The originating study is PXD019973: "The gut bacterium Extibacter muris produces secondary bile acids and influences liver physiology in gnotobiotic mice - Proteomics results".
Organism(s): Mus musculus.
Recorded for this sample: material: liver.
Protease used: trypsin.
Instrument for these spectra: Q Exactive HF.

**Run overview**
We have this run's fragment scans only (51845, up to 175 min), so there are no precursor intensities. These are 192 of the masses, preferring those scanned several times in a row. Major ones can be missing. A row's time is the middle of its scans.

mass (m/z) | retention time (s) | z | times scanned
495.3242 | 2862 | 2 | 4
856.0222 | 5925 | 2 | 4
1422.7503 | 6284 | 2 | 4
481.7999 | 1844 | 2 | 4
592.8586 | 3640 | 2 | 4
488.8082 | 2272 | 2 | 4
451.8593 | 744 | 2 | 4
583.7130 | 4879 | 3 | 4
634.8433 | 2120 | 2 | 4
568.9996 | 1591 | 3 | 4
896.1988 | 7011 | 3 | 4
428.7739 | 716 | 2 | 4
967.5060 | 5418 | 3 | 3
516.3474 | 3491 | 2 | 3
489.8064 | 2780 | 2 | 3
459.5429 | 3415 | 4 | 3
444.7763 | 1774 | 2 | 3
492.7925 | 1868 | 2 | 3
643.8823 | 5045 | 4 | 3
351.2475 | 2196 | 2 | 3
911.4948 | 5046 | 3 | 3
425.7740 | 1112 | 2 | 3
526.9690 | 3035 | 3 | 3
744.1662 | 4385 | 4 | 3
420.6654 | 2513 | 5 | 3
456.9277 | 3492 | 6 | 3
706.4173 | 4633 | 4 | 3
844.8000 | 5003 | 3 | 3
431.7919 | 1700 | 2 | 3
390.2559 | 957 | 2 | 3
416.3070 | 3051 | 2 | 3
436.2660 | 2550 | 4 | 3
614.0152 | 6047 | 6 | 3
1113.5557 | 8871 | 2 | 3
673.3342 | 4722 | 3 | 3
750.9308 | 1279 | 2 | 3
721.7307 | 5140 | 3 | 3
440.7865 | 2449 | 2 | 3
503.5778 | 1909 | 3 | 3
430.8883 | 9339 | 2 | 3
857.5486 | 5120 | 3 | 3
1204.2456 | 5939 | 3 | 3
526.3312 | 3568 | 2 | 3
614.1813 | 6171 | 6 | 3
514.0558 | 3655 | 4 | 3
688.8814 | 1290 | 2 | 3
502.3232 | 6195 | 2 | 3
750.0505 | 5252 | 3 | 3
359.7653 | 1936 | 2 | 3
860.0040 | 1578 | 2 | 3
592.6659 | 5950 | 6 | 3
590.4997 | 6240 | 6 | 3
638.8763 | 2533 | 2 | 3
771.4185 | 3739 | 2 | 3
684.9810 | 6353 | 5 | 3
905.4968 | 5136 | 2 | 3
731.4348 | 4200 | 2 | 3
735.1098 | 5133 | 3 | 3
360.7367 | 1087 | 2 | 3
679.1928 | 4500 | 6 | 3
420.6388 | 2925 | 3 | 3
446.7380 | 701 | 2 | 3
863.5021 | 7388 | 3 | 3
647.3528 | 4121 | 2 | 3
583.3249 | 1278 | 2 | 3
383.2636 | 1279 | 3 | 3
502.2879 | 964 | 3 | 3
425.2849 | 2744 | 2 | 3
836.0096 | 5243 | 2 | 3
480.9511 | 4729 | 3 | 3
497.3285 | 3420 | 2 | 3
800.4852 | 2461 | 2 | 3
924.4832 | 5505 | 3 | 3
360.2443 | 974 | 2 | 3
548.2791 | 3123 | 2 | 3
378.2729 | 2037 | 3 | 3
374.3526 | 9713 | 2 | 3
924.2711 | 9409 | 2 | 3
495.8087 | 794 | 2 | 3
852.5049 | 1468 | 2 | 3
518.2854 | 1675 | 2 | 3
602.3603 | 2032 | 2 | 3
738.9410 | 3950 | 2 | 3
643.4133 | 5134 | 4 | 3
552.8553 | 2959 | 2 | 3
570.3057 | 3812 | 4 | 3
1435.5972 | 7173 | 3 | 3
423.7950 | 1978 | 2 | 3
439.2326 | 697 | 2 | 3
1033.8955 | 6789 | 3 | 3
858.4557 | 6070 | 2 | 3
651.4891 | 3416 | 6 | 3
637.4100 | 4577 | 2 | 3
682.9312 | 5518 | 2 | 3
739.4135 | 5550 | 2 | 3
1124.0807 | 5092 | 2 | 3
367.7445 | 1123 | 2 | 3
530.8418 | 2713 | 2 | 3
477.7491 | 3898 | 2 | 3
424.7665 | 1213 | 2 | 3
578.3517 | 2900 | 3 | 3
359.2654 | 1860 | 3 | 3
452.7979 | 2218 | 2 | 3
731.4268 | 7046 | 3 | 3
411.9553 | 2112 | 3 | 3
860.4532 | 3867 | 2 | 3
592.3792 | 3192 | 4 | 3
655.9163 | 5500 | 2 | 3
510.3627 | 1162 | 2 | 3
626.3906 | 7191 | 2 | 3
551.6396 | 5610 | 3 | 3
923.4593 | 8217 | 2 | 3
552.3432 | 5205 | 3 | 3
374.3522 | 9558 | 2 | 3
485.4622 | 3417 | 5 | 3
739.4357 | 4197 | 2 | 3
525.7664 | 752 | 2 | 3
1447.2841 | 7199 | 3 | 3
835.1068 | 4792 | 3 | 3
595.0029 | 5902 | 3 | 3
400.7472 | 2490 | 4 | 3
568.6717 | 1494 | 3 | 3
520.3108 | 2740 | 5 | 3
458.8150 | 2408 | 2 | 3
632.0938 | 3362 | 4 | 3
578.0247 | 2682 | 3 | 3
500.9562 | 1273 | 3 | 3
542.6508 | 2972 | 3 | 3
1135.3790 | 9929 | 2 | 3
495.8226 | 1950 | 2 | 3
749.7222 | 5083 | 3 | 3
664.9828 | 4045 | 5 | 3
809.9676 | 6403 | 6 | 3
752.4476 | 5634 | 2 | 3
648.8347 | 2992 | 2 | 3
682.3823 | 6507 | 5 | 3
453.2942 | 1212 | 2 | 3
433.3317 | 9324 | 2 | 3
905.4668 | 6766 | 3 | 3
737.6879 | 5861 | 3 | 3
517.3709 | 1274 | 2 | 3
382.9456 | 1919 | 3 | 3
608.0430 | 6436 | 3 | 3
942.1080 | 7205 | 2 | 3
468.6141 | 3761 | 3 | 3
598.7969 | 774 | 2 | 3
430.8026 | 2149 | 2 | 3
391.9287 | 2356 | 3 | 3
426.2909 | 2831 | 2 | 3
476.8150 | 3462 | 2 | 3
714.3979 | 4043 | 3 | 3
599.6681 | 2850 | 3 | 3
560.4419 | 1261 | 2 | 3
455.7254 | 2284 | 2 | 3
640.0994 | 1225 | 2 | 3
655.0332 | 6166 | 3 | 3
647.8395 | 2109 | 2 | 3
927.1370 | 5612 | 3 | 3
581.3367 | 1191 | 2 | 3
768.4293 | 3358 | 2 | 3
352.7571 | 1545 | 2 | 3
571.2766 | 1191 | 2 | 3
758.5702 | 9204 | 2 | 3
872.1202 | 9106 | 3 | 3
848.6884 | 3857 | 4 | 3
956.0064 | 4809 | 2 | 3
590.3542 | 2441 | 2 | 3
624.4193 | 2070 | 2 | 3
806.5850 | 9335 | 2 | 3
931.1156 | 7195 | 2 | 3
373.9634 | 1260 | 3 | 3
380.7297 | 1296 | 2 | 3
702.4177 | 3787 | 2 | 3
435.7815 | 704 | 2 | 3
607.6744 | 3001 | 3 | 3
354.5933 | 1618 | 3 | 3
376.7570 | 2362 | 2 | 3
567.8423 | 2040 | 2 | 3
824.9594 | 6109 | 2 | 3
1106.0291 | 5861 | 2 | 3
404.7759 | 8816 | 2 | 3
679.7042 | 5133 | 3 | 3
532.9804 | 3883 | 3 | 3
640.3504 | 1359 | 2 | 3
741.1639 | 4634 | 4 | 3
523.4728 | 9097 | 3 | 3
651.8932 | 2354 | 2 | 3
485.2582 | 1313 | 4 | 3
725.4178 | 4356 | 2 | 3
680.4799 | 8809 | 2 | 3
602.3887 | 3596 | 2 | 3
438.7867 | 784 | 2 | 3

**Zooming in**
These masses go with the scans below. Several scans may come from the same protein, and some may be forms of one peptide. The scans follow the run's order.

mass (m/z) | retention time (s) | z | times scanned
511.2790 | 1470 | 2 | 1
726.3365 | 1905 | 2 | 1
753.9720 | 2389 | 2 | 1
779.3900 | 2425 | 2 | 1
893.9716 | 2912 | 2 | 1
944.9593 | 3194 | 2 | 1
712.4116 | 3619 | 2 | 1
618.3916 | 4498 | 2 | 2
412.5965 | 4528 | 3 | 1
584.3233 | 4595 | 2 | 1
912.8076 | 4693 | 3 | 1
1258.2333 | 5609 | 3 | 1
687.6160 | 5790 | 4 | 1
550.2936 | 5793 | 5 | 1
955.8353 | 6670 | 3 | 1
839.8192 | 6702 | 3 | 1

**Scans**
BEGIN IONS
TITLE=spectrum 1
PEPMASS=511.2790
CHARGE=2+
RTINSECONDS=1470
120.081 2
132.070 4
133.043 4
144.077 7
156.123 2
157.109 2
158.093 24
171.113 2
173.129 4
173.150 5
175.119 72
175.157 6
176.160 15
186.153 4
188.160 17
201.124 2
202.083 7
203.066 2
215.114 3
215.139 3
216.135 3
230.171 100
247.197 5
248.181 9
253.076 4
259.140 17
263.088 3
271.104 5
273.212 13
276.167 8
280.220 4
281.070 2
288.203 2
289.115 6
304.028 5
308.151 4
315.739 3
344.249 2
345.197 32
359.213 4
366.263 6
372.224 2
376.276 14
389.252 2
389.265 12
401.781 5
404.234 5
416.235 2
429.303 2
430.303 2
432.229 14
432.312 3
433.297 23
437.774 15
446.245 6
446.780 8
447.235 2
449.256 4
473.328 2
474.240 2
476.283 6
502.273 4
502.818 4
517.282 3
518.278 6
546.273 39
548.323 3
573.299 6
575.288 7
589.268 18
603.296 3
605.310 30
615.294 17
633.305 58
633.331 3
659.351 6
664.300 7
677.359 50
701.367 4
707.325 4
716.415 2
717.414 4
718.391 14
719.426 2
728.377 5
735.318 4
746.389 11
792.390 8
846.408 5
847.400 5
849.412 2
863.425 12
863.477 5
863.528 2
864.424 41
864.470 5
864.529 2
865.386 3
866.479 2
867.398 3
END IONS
Peptide candidates:
* [+229.1629]-DSNSLTR (prob. 99%)
Source protein: Fibrinogen alpha chain (Fga, E9PV24)
Peak assignments: 157.109 (y1-H2O); 158.093 (y1-NH3); 175.119 (y1); 230.171 (cleaved tag); 259.140 (y2-NH3); 271.104 (internal-SNS-H2O); 276.167 (y2); 289.115 (internal-SNS); 345.197 (b1); 372.224 (y3-NH3); 389.252 (y3); 404.234 (a2); 432.229 (b2); 476.283 (y4); 502.273 (precursor-H2O++); 518.278 (a3); 546.273 (b3); 573.299 (y5-NH3); 605.310 (a4); 615.294 (b4-H2O); 633.305 (b4); 659.351 (y6-H2O); 677.359 (y6); 718.391 (a5); 728.377 (b5-H2O); 746.389 (b5)

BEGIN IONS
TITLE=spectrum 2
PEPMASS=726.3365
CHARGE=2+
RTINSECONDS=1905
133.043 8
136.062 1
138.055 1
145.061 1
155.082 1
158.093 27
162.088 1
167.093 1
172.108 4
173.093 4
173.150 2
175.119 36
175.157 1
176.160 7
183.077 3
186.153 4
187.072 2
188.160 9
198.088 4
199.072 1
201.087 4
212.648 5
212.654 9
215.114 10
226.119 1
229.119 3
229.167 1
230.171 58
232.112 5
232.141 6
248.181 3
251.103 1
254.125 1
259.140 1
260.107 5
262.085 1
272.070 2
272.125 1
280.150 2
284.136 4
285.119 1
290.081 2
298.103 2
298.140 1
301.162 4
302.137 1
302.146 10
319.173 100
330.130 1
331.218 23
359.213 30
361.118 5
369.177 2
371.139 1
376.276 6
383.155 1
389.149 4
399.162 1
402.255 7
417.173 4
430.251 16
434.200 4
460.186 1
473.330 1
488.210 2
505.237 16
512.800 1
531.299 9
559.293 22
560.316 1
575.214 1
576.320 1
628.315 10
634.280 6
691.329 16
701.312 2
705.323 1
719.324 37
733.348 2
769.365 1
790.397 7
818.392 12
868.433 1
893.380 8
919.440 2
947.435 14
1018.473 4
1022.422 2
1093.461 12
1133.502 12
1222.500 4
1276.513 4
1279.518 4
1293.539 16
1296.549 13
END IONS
Peptide candidates:
* [+229.1629]-EAEC[+57.0215]VEADSGR (prob. 99%)
Source protein: Keratin, type II cuticular Hb1 (Krt81, Q9ERE2) (or a close relative), a common contaminant
Peak assignments: 133.043 (imm(C(cam))); 145.061 (internal-SG); 158.093 (y1-NH3); 173.093 (internal-AE-CO); 175.119 (y1); 183.077 (internal-AE-H2O); 187.072 (internal-AD); 201.087 (internal-AE); 215.114 (y2-NH3); 229.119 (internal-VE); 230.171 (cleaved tag); 232.112 (internal-C[+57.0215]V-CO); 232.141 (y2); 260.107 (internal-C[+57.0215]V); 262.085 (internal-EC[+57.0215]-CO); 272.070 (internal-EC[+57.0215]-H2O); 290.081 (internal-EC[+57.0215]); 301.162 (y3-H2O); 302.146 (y3-NH3); 319.173 (y3); 331.218 (a1); 359.213 (b1); 361.118 (internal-AEC[+57.0215]); 371.139 (internal-EC[+57.0215]V-H2O); 389.149 (internal-EC[+57.0215]V); 402.255 (a2); 417.173 (y4-NH3); 430.251 (b2); 434.200 (y4); 460.186 (internal-AEC[+57.0215]V); 488.210 (y5-NH3); 505.237 (y5); 531.299 (a3); 559.293 (b3); 634.280 (y6); 691.329 (a4); 701.312 (b4-H2O); 719.324 (b4); 733.348 (y7); 790.397 (a5); 818.392 (b5); 893.380 (y8); 919.440 (a6); 947.435 (b6); 1018.473 (b7); 1022.422 (y9); 1093.461 (y10); 1133.502 (b8)

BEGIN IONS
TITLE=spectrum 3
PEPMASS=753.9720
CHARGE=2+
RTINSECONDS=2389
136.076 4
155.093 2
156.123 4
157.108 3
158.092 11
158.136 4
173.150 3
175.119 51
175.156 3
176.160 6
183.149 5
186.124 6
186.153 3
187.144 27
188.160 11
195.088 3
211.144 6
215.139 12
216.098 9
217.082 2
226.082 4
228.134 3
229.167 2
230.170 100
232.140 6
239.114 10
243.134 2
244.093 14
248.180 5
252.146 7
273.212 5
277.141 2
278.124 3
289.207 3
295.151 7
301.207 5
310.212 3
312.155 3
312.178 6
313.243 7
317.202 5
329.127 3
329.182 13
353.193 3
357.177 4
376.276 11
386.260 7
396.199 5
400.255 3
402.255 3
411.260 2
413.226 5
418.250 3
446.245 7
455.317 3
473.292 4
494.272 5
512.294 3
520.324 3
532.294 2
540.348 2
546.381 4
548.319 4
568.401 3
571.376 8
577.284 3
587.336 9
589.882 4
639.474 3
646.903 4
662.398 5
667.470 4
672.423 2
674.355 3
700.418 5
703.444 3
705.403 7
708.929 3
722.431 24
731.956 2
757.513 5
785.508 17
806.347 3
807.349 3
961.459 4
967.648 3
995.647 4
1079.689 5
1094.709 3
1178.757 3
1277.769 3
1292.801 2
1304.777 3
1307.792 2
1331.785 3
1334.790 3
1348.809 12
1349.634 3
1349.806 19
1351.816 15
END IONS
Peptide candidates:
* TLNVK[+229.1629]PLVTHR (prob. 99%)
Source protein: Sorbitol dehydrogenase (Sord, Q64442)
Peak assignments: 157.108 (y1-H2O); 158.092 (y1-NH3); 175.119 (y1); 187.144 (a2); 215.139 (b2); 230.170 (cleaved tag); 295.151 (y2-NH3); 310.212 (internal-PLV); 312.155 (b3-NH3); 312.178 (y2); 329.182 (b3); 396.199 (y3-NH3); 411.260 (internal-PLVT); 413.226 (y3); 512.294 (y4); 540.348 (y7++); 548.319 (internal-PLVTH); 568.401 (internal-K[+229.1629]PL); 571.376 (internal-NVK[+229.1629]); 589.882 (y8++); 646.903 (y9++); 667.470 (internal-VK[+229.1629]PL); 703.444 (y10++); 705.403 (y6-NH3); 722.431 (y6); 757.513 (a5); 785.508 (b5); 967.648 (a7); 995.647 (b7); 1079.689 (y7); 1094.709 (b8); 1178.757 (y8); 1292.801 (y9)

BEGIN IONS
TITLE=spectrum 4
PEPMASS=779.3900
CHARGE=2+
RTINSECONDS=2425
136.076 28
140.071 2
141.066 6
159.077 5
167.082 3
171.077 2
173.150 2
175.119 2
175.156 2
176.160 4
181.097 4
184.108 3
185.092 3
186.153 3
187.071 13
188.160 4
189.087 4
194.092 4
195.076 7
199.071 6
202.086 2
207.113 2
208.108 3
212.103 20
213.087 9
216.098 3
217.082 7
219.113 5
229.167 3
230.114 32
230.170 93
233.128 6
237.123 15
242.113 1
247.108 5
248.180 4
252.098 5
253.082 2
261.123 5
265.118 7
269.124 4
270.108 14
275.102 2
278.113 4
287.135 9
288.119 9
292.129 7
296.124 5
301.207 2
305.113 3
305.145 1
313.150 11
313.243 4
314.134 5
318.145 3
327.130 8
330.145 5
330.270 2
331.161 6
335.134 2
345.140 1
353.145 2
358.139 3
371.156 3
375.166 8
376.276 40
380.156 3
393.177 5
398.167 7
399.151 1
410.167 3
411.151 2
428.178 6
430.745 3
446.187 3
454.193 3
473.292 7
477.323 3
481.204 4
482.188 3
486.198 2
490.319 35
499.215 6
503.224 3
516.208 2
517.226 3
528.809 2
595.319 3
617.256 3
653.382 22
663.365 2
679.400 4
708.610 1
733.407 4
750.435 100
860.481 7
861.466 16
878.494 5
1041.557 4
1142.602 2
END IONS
Peptide candidates:
* ADTQTYQPYNK[+229.1629] (prob. 99%)
Source protein: Enhancer of rudimentary homolog (Erh, P84089)
Peak assignments: 136.076 (imm(Y)); 159.077 (a2); 187.071 (b2); 189.087 (internal-DT-CO); 199.071 (internal-DT-H2O); 212.103 (internal-TQ-H2O); 217.082 (internal-DT); 230.114 (internal-TQ); 230.170 (cleaved tag); 233.128 (internal-PY-CO); 237.123 (internal-TY-CO); 247.108 (internal-TY-H2O); 261.123 (internal-PY); 265.118 (internal-TY); 270.108 (b3-H2O); 278.113 (internal-YN); 288.119 (b3); 292.129 (internal-YQ); 313.150 (internal-TQT-H2O); 327.130 (internal-DTQ-H2O); 331.161 (internal-TQT); 345.140 (internal-DTQ); 375.166 (internal-PYN); 376.276 (y1); 393.177 (internal-QTY); 398.167 (b4-H2O); 399.151 (b4-NH3); 446.187 (internal-DTQT); 473.292 (y2-NH3); 490.319 (y2); 499.215 (b5-H2O); 503.224 (internal-QPYN); 517.226 (b5); 653.382 (y3); 733.407 (y4-NH3); 750.435 (y4); 861.466 (y5-NH3); 878.494 (y5); 1041.557 (y6); 1142.602 (y7)

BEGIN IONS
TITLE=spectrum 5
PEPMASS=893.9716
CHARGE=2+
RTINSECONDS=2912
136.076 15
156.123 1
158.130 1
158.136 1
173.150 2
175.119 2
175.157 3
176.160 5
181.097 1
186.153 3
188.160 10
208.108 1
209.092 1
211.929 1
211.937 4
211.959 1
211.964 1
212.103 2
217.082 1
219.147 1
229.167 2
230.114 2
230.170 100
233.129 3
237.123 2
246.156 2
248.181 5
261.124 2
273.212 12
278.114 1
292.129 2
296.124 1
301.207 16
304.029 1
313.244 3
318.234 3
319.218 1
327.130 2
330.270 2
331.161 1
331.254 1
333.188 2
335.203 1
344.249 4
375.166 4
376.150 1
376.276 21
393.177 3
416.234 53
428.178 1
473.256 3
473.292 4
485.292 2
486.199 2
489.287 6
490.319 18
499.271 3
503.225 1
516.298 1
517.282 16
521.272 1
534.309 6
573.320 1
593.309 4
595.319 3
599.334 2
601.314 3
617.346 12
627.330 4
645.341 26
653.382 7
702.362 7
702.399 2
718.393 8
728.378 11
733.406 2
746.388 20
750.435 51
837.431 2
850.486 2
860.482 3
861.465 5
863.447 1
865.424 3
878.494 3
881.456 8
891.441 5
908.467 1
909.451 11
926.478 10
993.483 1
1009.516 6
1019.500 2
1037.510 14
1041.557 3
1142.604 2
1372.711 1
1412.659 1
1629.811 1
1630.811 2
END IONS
Against scan 4, this peptide measures about 229.16 Da heavier. Shared peaks include scan 4's y1, y2, y3, y4, y5, y6 and y7. Shifted by that mass: that scan's b2 to 416.234, b3 to 517.282, b5 to 746.388.
Peptide candidates:
* [+229.1629]-ADTQTYQPYNK[+229.1629] (prob. 99%)
Source protein: Enhancer of rudimentary homolog (Erh, P84089)
Peak assignments: 136.076 (imm(Y)); 212.103 (internal-TQ-H2O); 217.082 (internal-DT); 230.114 (internal-TQ); 230.170 (cleaved tag); 233.129 (internal-PY-CO); 261.124 (internal-PY); 273.212 (a1); 278.114 (internal-YN); 292.129 (internal-YQ); 301.207 (b1); 331.161 (internal-TQT); 375.166 (internal-PYN); 376.276 (y1); 393.177 (internal-QTY); 416.234 (b2); 473.292 (y2-NH3); 489.287 (a3); 490.319 (y2); 499.271 (b3-H2O); 503.225 (internal-QPYN); 517.282 (b3); 617.346 (a4); 627.330 (b4-H2O); 645.341 (b4); 653.382 (y3); 718.393 (a5); 728.378 (b5-H2O); 733.406 (y4-NH3); 746.388 (b5); 750.435 (y4); 861.465 (y5-NH3); 878.494 (y5); 881.456 (a6); 891.441 (b6-H2O); 909.451 (b6); 1009.516 (a7); 1019.500 (b7-H2O); 1037.510 (b7); 1041.557 (y6); 1142.604 (y7)

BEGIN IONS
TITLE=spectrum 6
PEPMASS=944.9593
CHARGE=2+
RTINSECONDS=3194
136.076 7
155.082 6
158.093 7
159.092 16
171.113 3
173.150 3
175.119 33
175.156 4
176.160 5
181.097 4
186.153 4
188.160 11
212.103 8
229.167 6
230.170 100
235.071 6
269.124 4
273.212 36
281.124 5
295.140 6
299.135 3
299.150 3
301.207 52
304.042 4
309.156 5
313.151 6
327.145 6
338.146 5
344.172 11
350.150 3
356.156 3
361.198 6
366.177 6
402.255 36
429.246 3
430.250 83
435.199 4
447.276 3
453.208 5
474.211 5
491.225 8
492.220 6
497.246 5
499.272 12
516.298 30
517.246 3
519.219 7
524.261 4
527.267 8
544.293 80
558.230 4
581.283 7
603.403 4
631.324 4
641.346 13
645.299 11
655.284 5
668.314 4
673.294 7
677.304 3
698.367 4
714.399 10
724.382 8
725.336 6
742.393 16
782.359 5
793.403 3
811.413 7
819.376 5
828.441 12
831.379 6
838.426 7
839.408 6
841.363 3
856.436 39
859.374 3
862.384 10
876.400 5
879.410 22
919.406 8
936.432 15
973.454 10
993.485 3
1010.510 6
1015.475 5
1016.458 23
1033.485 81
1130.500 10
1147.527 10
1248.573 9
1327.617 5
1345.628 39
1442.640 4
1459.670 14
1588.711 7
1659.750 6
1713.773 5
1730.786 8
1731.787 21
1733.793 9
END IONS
Peptide candidates:
* [+229.1629]-AENPTNPGPGGSGYWR (prob. 99%)
Source protein: Fibrinogen alpha chain (Fga, E9PV24)
Peak assignments: 136.076 (imm(Y)); 155.082 (internal-PG); 158.093 (y1-NH3); 159.092 (imm(W)); 175.119 (y1); 212.103 (internal-NP); 230.170 (cleaved tag); 269.124 (internal-NPG); 273.212 (a1); 295.140 (internal-NPT-H2O); 299.135 (internal-PGGS); 301.207 (b1); 309.156 (internal-PGPG); 313.151 (internal-NPT); 344.172 (y2-NH3); 350.150 (internal-YW); 356.156 (internal-PGGSG); 361.198 (y2); 366.177 (internal-NPGP); 402.255 (a2); 430.250 (b2); 453.208 (internal-PGPGGS); 516.298 (a3); 517.246 (y10++); 519.219 (internal-PGGSGY); 524.261 (y3); 527.267 (b3-NH3); 544.293 (b3); 581.283 (y4); 641.346 (b4); 668.314 (y5); 714.399 (a5); 724.382 (b5-H2O); 725.336 (y6); 742.393 (b5); 782.359 (y7); 828.441 (a6); 838.426 (b6-H2O); 839.408 (b6-NH3); 856.436 (b6); 862.384 (y8-NH3); 879.410 (y8); 919.406 (y9-NH3); 936.432 (y9); 993.485 (b8-NH3); 1010.510 (b8); 1015.475 (y10-H2O); 1016.458 (y10-NH3); 1033.485 (y10); 1130.500 (y11-NH3); 1147.527 (y11); 1248.573 (y12); 1327.617 (y13-H2O); 1345.628 (y13); 1442.640 (y14-NH3); 1459.670 (y14); 1588.711 (y15)

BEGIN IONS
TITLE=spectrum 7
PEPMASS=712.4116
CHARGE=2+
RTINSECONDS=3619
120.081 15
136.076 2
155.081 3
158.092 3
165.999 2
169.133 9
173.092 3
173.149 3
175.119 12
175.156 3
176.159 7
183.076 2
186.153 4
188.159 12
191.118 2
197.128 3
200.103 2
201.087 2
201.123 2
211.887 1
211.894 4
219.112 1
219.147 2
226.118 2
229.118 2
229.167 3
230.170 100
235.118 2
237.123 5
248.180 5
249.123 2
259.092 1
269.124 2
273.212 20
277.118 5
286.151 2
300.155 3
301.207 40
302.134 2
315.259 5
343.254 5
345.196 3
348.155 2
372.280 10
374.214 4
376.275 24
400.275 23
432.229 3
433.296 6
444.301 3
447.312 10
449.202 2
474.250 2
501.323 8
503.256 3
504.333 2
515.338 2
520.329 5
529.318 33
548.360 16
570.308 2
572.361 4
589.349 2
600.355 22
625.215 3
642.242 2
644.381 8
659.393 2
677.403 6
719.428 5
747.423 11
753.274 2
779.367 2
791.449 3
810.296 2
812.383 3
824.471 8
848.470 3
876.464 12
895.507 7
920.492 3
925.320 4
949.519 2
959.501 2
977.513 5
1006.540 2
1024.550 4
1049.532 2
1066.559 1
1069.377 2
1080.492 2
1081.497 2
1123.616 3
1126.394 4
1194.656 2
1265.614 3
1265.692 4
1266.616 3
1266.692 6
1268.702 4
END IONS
Peptide candidates:
* [+229.1629]-AVEAFETAK[+229.1629] (prob. 99%)
Source protein: Sorbitol dehydrogenase (Sord, Q64442)
Peak assignments: 120.081 (imm(F)); 155.081 (internal-TA-H2O); 173.092 (internal-TA); 183.076 (internal-EA-H2O); 191.118 (internal-AF-CO); 201.087 (internal-EA); 201.123 (internal-VE-CO); 219.112 (internal-AF); 229.118 (internal-VE); 230.170 (cleaved tag); 249.123 (internal-FE-CO); 273.212 (a1); 277.118 (internal-FE); 300.155 (internal-VEA); 301.207 (b1); 302.134 (internal-ETA); 348.155 (internal-EAF); 372.280 (a2); 376.275 (y1); 400.275 (b2); 447.312 (y2); 449.202 (internal-AFET); 501.323 (a3); 529.318 (b3); 548.360 (y3); 572.361 (a4); 600.355 (b4); 659.393 (y4-H2O); 677.403 (y4); 719.428 (a5); 747.423 (b5); 824.471 (y5); 848.470 (a6); 876.464 (b6); 895.507 (y6); 949.519 (a7); 959.501 (b7-H2O); 977.513 (b7); 1006.540 (y7-H2O); 1024.550 (y7); 1123.616 (y8)
Probably co-isolated: [+229.1629]-LTAEFEEAQR/2 at m/z 711.87, with 175.119 (y1); 374.214 (y3); 444.301 (b2); 503.256 (y4); 515.338 (b3); 644.381 (b4); 779.367 (y6); 791.449 (b5); 920.492 (b6); 1049.532 (b7); 1080.492 (y9)

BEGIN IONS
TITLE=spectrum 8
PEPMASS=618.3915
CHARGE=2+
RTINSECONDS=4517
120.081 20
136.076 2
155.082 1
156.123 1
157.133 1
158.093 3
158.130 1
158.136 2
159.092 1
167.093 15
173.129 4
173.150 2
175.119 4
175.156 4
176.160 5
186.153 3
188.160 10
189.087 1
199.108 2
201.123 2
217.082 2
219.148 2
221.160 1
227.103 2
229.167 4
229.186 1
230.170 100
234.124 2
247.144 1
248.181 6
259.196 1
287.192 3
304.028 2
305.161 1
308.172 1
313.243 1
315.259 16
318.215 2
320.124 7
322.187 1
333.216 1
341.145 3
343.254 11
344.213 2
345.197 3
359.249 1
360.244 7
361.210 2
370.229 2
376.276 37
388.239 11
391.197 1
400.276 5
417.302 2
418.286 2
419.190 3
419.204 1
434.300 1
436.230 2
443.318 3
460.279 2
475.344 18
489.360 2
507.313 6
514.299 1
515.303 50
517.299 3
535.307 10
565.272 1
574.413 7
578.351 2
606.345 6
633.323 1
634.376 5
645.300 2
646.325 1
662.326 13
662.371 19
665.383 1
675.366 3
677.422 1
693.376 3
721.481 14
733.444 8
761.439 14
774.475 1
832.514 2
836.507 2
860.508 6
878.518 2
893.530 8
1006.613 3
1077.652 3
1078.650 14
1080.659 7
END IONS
Peptide candidates:
* [+229.1629]-IGDFVVK[+229.1629] (prob. 99%)
Source protein: Sorbitol dehydrogenase (Sord, Q64442)
Peak assignments: 120.081 (imm(F)); 230.170 (cleaved tag); 315.259 (a1); 320.124 (internal-GDF); 343.254 (b1); 359.249 (y1-NH3); 376.276 (y1); 400.276 (b2); 419.190 (internal-GDFV); 475.344 (y2); 515.303 (b3); 574.413 (y3); 634.376 (a4); 662.371 (b4); 721.481 (y4); 733.444 (a5); 761.439 (b5); 832.514 (a6); 836.507 (y5); 860.508 (b6); 893.530 (y6)

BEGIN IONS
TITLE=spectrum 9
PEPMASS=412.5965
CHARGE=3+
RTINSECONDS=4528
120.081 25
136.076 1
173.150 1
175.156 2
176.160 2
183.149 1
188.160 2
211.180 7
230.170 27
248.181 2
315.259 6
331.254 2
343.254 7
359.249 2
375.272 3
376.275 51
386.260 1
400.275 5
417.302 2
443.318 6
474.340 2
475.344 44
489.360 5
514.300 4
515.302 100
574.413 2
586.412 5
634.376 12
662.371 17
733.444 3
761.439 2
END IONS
Same neutral mass as scan 8, in a different charge state and at about the same time. The peaks in common include scan 8's b1, b2, b3, b4, b5, y1, y2 and y3.
Peptide candidates:
* [+229.1629]-IGDFVVK[+229.1629] (prob. 99%)
Source protein: Sorbitol dehydrogenase (Sord, Q64442)
Peak assignments: 120.081 (imm(F)); 230.170 (cleaved tag); 315.259 (a1); 343.254 (b1); 359.249 (y1-NH3); 376.275 (y1); 400.275 (b2); 475.344 (y2); 515.302 (b3); 574.413 (y3); 634.376 (a4); 662.371 (b4); 733.444 (a5); 761.439 (b5)

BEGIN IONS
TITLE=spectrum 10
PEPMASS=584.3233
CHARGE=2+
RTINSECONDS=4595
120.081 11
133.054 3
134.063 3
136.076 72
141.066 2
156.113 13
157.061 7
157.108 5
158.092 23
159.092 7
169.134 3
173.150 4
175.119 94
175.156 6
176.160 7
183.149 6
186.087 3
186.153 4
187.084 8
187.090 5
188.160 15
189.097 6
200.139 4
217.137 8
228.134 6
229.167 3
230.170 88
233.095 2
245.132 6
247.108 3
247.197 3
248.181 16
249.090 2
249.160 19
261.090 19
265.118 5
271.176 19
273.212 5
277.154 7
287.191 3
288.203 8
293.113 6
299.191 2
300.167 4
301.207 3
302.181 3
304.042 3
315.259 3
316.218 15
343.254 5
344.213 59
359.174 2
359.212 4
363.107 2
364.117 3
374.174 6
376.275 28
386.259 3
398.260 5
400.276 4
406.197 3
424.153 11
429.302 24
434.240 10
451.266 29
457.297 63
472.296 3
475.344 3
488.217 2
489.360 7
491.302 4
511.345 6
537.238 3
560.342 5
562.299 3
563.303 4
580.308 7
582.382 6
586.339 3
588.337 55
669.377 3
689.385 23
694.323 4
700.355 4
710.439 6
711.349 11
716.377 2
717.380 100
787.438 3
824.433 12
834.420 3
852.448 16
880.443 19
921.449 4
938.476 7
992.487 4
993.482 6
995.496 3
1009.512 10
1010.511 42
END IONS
Peptide candidates:
* [+229.1629]-NIMEYLR (prob. 99%)
Source protein: Fibrinogen alpha chain (Fga, E9PV24)
Peak assignments: 136.076 (imm(Y)); 157.108 (y1-H2O); 158.092 (y1-NH3); 175.119 (y1); 217.137 (internal-IM-CO); 230.170 (cleaved tag); 233.095 (internal-ME-CO); 245.132 (internal-IM); 249.160 (internal-YL-CO); 261.090 (internal-ME); 265.118 (internal-EY-CO); 271.176 (y2-NH3); 277.154 (internal-YL); 288.203 (y2); 293.113 (internal-EY); 316.218 (a1); 344.213 (b1); 374.174 (internal-IME); 406.197 (internal-EYL); 424.153 (internal-MEY); 429.302 (a2); 434.240 (y3-NH3); 451.266 (y3); 457.297 (b2); 537.238 (internal-IMEY); 560.342 (a3); 562.299 (y4-H2O); 580.308 (y4); 588.337 (b3); 689.385 (a4); 694.323 (y5-NH3); 700.355 (b4-NH3); 711.349 (y5); 717.380 (b4); 824.433 (y6); 852.448 (a5); 880.443 (b5)

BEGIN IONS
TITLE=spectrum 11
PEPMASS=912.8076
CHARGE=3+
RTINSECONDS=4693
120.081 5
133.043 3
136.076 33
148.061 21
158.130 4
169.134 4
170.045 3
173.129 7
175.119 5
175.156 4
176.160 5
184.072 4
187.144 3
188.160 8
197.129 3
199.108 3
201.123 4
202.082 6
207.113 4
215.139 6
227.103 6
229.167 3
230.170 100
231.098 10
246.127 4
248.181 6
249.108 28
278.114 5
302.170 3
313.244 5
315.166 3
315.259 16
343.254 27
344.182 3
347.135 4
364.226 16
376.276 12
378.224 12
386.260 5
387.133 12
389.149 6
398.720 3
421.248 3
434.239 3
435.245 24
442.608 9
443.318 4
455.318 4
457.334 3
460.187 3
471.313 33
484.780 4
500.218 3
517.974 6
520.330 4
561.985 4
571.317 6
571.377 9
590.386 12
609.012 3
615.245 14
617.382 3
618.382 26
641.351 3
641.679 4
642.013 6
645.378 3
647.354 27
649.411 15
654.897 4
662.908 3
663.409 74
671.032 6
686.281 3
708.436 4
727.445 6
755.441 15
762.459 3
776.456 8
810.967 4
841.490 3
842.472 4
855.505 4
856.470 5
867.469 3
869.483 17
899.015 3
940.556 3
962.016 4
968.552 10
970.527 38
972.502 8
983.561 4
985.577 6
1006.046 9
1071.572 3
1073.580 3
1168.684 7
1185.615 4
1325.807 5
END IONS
Peptide candidates:
* [+229.1629]-IQFHNVK[+229.1629]PEC[+57.0215]LDAYNSLTE (prob. 99%)
Source protein: Protein NipSnap homolog 1 (Nipsnap1, O55125)
Peak assignments: 120.081 (imm(F)); 133.043 (imm(C(cam))); 136.076 (imm(Y)); 148.061 (y1); 173.129 (internal-SL-CO); 184.072 (internal-NS-H2O); 187.144 (internal-LT-CO); 197.129 (internal-LT-H2O); 199.108 (internal-PE-CO); 201.123 (internal-SL); 202.082 (internal-NS); 215.139 (internal-LT); 227.103 (internal-PE); 230.170 (cleaved tag); 231.098 (y2-H2O); 249.108 (y2); 278.114 (internal-YN); 302.170 (internal-SLT); 315.166 (internal-NSL); 315.259 (a1); 343.254 (b1); 344.182 (y3-H2O); 378.224 (b4++); 387.133 (internal-PEC[+57.0215]); 389.149 (internal-C[+57.0215]LD); 435.245 (b5++); 443.318 (a2); 455.318 (internal-K[+229.1629]P); 457.334 (internal-VK[+229.1629]); 460.187 (internal-C[+57.0215]LDA); 471.313 (b2); 484.780 (b6++); 500.218 (internal-PEC[+57.0215]L); 571.377 (internal-NVK[+229.1629]); 590.386 (a3); 615.245 (internal-PEC[+57.0215]LD); 618.382 (b3); 654.897 (b7-NH3++); 663.409 (b7++); 686.281 (internal-PEC[+57.0215]LDA); 708.436 (internal-HNVK[+229.1629]); 727.445 (a4); 755.441 (b4); 776.456 (b9++); 841.490 (a5); 856.470 (b10++); 869.483 (b5); 940.556 (a6); 962.016 (b12-NH3++); 968.552 (b6); 970.527 (b12++); 1006.046 (b13++); 1325.807 (b7)

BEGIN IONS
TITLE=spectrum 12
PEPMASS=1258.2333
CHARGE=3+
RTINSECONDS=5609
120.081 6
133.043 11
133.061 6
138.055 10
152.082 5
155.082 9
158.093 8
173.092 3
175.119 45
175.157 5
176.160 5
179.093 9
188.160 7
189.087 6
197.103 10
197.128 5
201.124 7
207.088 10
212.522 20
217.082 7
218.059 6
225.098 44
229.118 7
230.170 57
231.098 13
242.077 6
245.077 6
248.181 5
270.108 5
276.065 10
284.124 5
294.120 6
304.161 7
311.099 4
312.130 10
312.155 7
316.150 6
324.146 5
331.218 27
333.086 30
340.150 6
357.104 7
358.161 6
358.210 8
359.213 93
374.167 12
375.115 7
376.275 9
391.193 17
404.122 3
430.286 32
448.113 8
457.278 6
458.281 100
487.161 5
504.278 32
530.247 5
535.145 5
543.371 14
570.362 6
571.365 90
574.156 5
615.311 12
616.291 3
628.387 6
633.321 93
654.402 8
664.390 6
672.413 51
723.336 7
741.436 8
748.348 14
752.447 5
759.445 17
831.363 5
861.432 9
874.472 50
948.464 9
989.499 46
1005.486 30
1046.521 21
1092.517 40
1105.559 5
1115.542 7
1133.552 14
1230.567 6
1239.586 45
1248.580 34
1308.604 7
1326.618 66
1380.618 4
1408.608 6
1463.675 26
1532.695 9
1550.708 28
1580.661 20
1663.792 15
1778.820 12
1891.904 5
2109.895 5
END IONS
Peptide candidates:
* [+229.1629]-EVITSDDGSDC[+57.0215]GDATELDISHSFSGSLDELSER (prob. 99%)
Source protein: Fibrinogen alpha chain (Fga, E9PV24)
Peak assignments: 120.081 (imm(F)); 133.043 (imm(C(cam))); 155.082 (internal-AT-H2O); 158.093 (y1-NH3); 173.092 (internal-AT); 175.119 (y1); 189.087 (internal-TS); 197.103 (internal-SH-CO); 201.124 (internal-IS); 207.088 (internal-SH-H2O); 217.082 (internal-SE); 218.059 (internal-C[+57.0215]G); 225.098 (internal-SH); 229.118 (internal-LD); 230.170 (cleaved tag); 231.098 (internal-TE); 245.077 (internal-DE); 276.065 (internal-DC[+57.0215]); 294.120 (internal-SHS-H2O); 304.161 (y2); 312.130 (internal-SHS); 316.150 (internal-DIS); 331.218 (a1); 333.086 (internal-DC[+57.0215]G); 340.150 (internal-ELD-H2O); 358.161 (internal-ELD); 359.213 (b1); 374.167 (y3-NH3); 375.115 (internal-SDDG); 391.193 (y3); 404.122 (internal-C[+57.0215]GDA); 430.286 (a2); 448.113 (internal-DC[+57.0215]GD); 458.281 (b2); 504.278 (y4); 543.371 (a3); 571.365 (b3); 615.311 (y5-H2O); 616.291 (y5-NH3); 633.321 (y5); 654.402 (b4-H2O); 672.413 (b4); 723.336 (y13-H2O++); 741.436 (b5-H2O); 748.348 (y6); 759.445 (b5); 861.432 (y7); 874.472 (b6); 948.464 (y8); 989.499 (b7); 1005.486 (y9); 1046.521 (b8); 1092.517 (y10); 1105.559 (a9); 1115.542 (b9-H2O); 1133.552 (b9); 1230.567 (b10-H2O); 1239.586 (y11); 1248.580 (b10); 1308.604 (y12-H2O); 1326.618 (y12); 1380.618 (a11); 1408.608 (b11); 1463.675 (y13); 1532.695 (y14-H2O); 1550.708 (y14); 1580.661 (b13); 1663.792 (y15); 1778.820 (y16); 1891.904 (y17); 2109.895 (b18)

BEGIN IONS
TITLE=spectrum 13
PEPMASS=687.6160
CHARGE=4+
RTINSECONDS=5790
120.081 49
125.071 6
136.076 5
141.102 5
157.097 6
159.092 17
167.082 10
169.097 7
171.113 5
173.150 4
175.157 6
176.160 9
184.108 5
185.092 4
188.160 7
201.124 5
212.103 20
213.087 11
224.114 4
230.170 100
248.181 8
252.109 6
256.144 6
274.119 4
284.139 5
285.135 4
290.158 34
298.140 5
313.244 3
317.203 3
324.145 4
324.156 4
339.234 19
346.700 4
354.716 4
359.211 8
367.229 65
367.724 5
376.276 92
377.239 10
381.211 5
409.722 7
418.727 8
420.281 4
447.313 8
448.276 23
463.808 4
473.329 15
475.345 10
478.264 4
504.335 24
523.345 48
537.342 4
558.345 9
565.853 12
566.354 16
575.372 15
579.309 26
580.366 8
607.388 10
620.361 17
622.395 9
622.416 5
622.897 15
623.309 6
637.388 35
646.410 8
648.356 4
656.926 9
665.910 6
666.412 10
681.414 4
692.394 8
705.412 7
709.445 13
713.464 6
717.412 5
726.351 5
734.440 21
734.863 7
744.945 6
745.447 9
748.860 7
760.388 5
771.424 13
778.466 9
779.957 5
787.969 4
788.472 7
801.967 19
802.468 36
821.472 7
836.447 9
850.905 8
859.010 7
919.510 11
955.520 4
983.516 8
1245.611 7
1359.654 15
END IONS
Peptide candidates:
* [+229.1629]-HPDLSGFFDNHFGLISPNFK[+229.1629] (prob. 99%)
Source protein: Fibrinogen alpha chain (Fga, E9PV24)
Peak assignments: 120.081 (imm(F)); 157.097 (internal-SP-CO); 167.082 (internal-SP-H2O); 171.113 (internal-GL); 184.108 (internal-PN-CO); 185.092 (internal-SP); 201.124 (internal-LS); 212.103 (internal-PN); 213.087 (internal-PD); 224.114 (internal-NH-CO); 230.170 (cleaved tag); 252.109 (internal-NH); 285.135 (internal-HF); 290.158 (b3++); 339.234 (a1); 346.700 (b4++); 359.211 (y4-NH3++); 367.229 (b1); 367.724 (y4++); 376.276 (y1); 381.211 (b5-H2O++); 409.722 (b6-H2O++); 418.727 (b6++); 523.345 (y2); 579.309 (b3); 620.361 (y3-NH3); 623.309 (b9++); 637.388 (y3); 692.394 (b4); 717.412 (y4-NH3); 734.440 (y4); 748.860 (b11++); 821.472 (y5); 836.447 (b6); 850.905 (b13++); 955.520 (a7); 983.516 (b7); 1245.611 (b9); 1359.654 (b10)

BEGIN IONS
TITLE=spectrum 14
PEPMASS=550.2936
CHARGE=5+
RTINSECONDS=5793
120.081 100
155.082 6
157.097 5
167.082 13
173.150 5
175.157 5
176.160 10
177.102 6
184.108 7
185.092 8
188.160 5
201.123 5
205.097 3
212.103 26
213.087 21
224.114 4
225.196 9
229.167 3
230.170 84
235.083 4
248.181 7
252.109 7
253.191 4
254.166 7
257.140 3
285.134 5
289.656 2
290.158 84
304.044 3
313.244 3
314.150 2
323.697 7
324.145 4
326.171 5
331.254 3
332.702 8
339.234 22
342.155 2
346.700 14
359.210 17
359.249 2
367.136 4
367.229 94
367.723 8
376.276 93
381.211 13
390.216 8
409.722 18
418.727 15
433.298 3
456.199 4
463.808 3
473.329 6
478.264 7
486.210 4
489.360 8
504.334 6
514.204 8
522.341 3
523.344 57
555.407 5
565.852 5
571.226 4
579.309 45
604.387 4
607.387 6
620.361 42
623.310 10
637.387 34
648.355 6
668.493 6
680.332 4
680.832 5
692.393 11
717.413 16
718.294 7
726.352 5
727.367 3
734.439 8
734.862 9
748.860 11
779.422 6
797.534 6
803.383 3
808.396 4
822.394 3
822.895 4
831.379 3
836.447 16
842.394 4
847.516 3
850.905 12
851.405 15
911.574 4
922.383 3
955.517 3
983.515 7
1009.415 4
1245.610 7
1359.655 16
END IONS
The same neutral mass as scan 13, at another charge and at about the same time. The peaks in common include that scan's b10, b11++, b13++, y1, y2, y3, y4 and y4++.
Peptide candidates:
* [+229.1629]-HPDLSGFFDNHFGLISPNFK[+229.1629] (prob. 98%)
Source protein: Fibrinogen alpha chain (Fga, E9PV24)
Peak assignments: 120.081 (imm(F)); 157.097 (internal-SP-CO); 167.082 (internal-SP-H2O); 177.102 (internal-GF-CO); 184.108 (internal-PN-CO); 185.092 (internal-SP); 201.123 (internal-LS); 205.097 (internal-GF); 212.103 (internal-PN); 213.087 (internal-PD); 224.114 (internal-NH-CO); 230.170 (cleaved tag); 252.109 (internal-NH); 257.140 (internal-HF-CO); 285.134 (internal-HF); 290.158 (b3++); 326.171 (internal-PDL); 339.234 (a1); 342.155 (internal-HFG); 346.700 (b4++); 359.210 (y4-NH3++); 359.249 (y1-NH3); 367.136 (internal-DNH); 367.229 (b1); 367.723 (y4++); 376.276 (y1); 381.211 (b5-H2O++); 390.216 (b5++); 409.722 (b6-H2O++); 418.727 (b6++); 456.199 (internal-NHFG); 514.204 (internal-FDNH); 523.344 (y2); 579.309 (b3); 620.361 (y3-NH3); 623.310 (b9++); 637.387 (y3); 680.332 (b10++); 680.832 (b10++ 13C); 692.393 (b4); 717.413 (y4-NH3); 734.439 (y4); 748.860 (b11++); 779.422 (b5); 822.394 (b12++); 822.895 (b12++ 13C); 836.447 (b6); 842.394 (b13-NH3++); 850.905 (b13++); 851.405 (b13++ 13C); 955.517 (a7); 983.515 (b7); 1245.610 (b9); 1359.655 (b10)

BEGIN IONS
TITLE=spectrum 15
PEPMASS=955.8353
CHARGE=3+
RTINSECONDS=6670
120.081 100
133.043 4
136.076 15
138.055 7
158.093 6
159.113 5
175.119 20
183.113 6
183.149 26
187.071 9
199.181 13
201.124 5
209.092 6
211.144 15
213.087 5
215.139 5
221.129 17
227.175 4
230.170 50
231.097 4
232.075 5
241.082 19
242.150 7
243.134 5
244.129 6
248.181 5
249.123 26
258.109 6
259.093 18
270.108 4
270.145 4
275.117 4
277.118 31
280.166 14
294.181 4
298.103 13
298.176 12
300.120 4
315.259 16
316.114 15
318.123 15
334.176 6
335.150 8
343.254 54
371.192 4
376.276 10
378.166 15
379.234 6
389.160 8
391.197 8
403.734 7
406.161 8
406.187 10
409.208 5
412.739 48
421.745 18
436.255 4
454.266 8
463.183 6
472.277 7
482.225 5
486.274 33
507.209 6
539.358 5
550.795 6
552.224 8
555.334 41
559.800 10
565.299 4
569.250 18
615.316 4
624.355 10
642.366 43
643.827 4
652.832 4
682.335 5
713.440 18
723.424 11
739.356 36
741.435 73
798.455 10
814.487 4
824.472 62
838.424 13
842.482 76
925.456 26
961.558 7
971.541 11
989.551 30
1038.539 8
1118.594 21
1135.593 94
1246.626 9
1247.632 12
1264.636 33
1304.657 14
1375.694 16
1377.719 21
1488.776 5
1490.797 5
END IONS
Peptide candidates:
* [+229.1629]-LPDSVTFEEGALIEPLSVGIYAC[+57.0215]R (prob. 99%)
Source protein: Sorbitol dehydrogenase (Sord, Q64442)
Peak assignments: 120.081 (imm(F)); 133.043 (imm(C(cam))); 136.076 (imm(Y)); 158.093 (y1-NH3); 175.119 (y1); 183.113 (internal-VT-H2O); 183.149 (internal-PL-CO); 187.071 (internal-EG); 199.181 (internal-LI-CO); 201.124 (internal-VT); 211.144 (internal-PL); 213.087 (internal-PD); 215.139 (internal-IE-CO); 221.129 (internal-TF-CO); 227.175 (internal-LI); 230.170 (cleaved tag); 231.097 (internal-EE-CO); 232.075 (internal-AC[+57.0215]); 241.082 (internal-EE-H2O); 242.150 (internal-GAL); 243.134 (internal-IE); 244.129 (internal-SVG); 249.123 (internal-TF); 258.109 (internal-EGA); 259.093 (internal-EE); 277.118 (internal-FE); 280.166 (internal-PLS-H2O); 298.103 (internal-EEG-H2O); 298.176 (internal-PLS); 300.120 (internal-PDS); 315.259 (a1); 316.114 (internal-EEG); 318.123 (y2-NH3); 334.176 (internal-GIY); 335.150 (y2); 343.254 (b1); 371.192 (internal-EGAL); 378.166 (internal-TFE); 389.160 (y3-NH3); 406.161 (internal-FEE); 406.187 (y3); 454.266 (internal-PLSVG); 463.183 (internal-FEEG); 507.209 (internal-TFEE); 552.224 (y4-NH3); 555.334 (b3); 569.250 (y4); 624.355 (b4-H2O); 642.366 (b4); 682.335 (y5); 713.440 (a5); 723.424 (b5-H2O); 739.356 (y6); 741.435 (b5); 814.487 (a6); 824.472 (b6-H2O); 838.424 (y7); 842.482 (b6); 925.456 (y8); 961.558 (a7); 971.541 (b7-H2O); 989.551 (b7); 1038.539 (y9); 1118.594 (b8); 1135.593 (y10); 1246.626 (y11-H2O); 1247.632 (b9); 1264.636 (y11); 1304.657 (b10); 1375.694 (b11); 1377.719 (y12); 1488.776 (b12); 1490.797 (y13)

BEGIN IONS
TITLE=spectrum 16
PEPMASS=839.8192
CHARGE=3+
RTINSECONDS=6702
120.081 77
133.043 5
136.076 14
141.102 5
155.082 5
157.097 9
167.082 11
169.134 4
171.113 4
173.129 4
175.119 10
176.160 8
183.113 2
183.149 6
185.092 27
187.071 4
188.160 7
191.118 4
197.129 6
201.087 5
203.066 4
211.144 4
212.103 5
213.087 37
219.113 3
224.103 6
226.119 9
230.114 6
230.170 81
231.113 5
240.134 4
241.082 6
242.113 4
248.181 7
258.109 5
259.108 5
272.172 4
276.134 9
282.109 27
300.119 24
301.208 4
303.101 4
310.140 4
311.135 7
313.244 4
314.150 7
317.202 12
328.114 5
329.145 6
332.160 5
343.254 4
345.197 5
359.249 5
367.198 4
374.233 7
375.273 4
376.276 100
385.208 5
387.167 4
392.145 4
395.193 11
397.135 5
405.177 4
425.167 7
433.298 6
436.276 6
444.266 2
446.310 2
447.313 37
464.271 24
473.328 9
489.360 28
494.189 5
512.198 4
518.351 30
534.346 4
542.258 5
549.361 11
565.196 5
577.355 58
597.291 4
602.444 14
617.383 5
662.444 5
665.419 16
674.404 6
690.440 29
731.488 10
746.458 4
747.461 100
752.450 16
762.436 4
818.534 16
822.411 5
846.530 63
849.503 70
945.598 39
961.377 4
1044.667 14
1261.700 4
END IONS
Peptide candidates:
* [+229.1629]-SFLIGVVVPDPDSLPSFAAK[+229.1629] (prob. 99%)
Source protein: Long-chain-fatty-acid--CoA ligase 5 (Acsl5, Q8JZR0)
Peak assignments: 120.081 (imm(F)); 157.097 (internal-GV); 167.082 (internal-PS-H2O); 169.134 (internal-VP-CO); 171.113 (internal-IG); 183.149 (internal-LP-CO); 185.092 (internal-PS); 191.118 (internal-FA-CO); 197.129 (internal-VP); 203.066 (internal-DS); 211.144 (internal-LP); 213.087 (internal-PD); 219.113 (internal-FA); 230.170 (cleaved tag); 282.109 (internal-PDS-H2O); 300.119 (internal-PDS); 310.140 (internal-PDP); 314.150 (internal-PSF-H2O); 317.202 (b1); 328.114 (internal-DPD); 332.160 (internal-PSF); 359.249 (y1-NH3); 376.276 (y1); 385.208 (internal-SLPS); 425.167 (internal-PDPD); 436.276 (a2); 447.313 (y2); 464.271 (b2); 512.198 (internal-PDPDS); 518.351 (y3); 549.361 (a3); 577.355 (b3); 597.291 (internal-PDSLPS); 662.444 (a4); 665.419 (y4); 690.440 (b4); 747.461 (b5); 752.450 (y5); 818.534 (a6); 846.530 (b6); 849.503 (y6); 945.598 (b7); 1044.667 (b8); 1261.700 (y10)

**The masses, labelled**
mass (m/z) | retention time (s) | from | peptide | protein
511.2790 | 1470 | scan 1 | [+229.1629]-DSNSLTR | Fga
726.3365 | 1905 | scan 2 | [+229.1629]-EAEC[+57.0215]VEADSGR | Krt81 (or a close relative), a contaminant
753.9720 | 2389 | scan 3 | TLNVK[+229.1629]PLVTHR | Sord
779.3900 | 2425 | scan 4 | ADTQTYQPYNK[+229.1629] | Erh
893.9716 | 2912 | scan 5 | [+229.1629]-ADTQTYQPYNK[+229.1629] | Erh
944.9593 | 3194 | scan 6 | [+229.1629]-AENPTNPGPGGSGYWR | Fga
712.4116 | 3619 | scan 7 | [+229.1629]-AVEAFETAK[+229.1629] | Sord
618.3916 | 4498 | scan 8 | [+229.1629]-IGDFVVK[+229.1629] | Sord
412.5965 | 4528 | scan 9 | [+229.1629]-IGDFVVK[+229.1629] | Sord
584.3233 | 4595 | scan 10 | [+229.1629]-NIMEYLR | Fga
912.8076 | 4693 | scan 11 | [+229.1629]-IQFHNVK[+229.1629]PEC[+57.0215]LDAYNSLTE | Nipsnap1
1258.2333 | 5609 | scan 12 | [+229.1629]-EVITSDDGSDC[+57.0215]GDATELDISHSFSGSLDELSER | Fga
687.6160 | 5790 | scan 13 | [+229.1629]-HPDLSGFFDNHFGLISPNFK[+229.1629] | Fga
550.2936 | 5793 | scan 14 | [+229.1629]-HPDLSGFFDNHFGLISPNFK[+229.1629] | Fga
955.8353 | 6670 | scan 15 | [+229.1629]-LPDSVTFEEGALIEPLSVGIYAC[+57.0215]R | Sord
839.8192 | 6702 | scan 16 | [+229.1629]-SFLIGVVVPDPDSLPSFAAK[+229.1629] | Acsl5

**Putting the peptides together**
- Scans 1, 6, 10, 12, 13 and 14: 5 peptides of Fibrinogen alpha chain (Fga, E9PV24). These scans cover residues 102-115, 296-311 and 428-480 of its 789 residues.
- Scans 3, 7, 8, 9 and 15: 4 peptides of Sorbitol dehydrogenase (Sord, Q64442). These scans cover residues 57-63, 143-166, 315-325 and 331-339 of its 357 residues.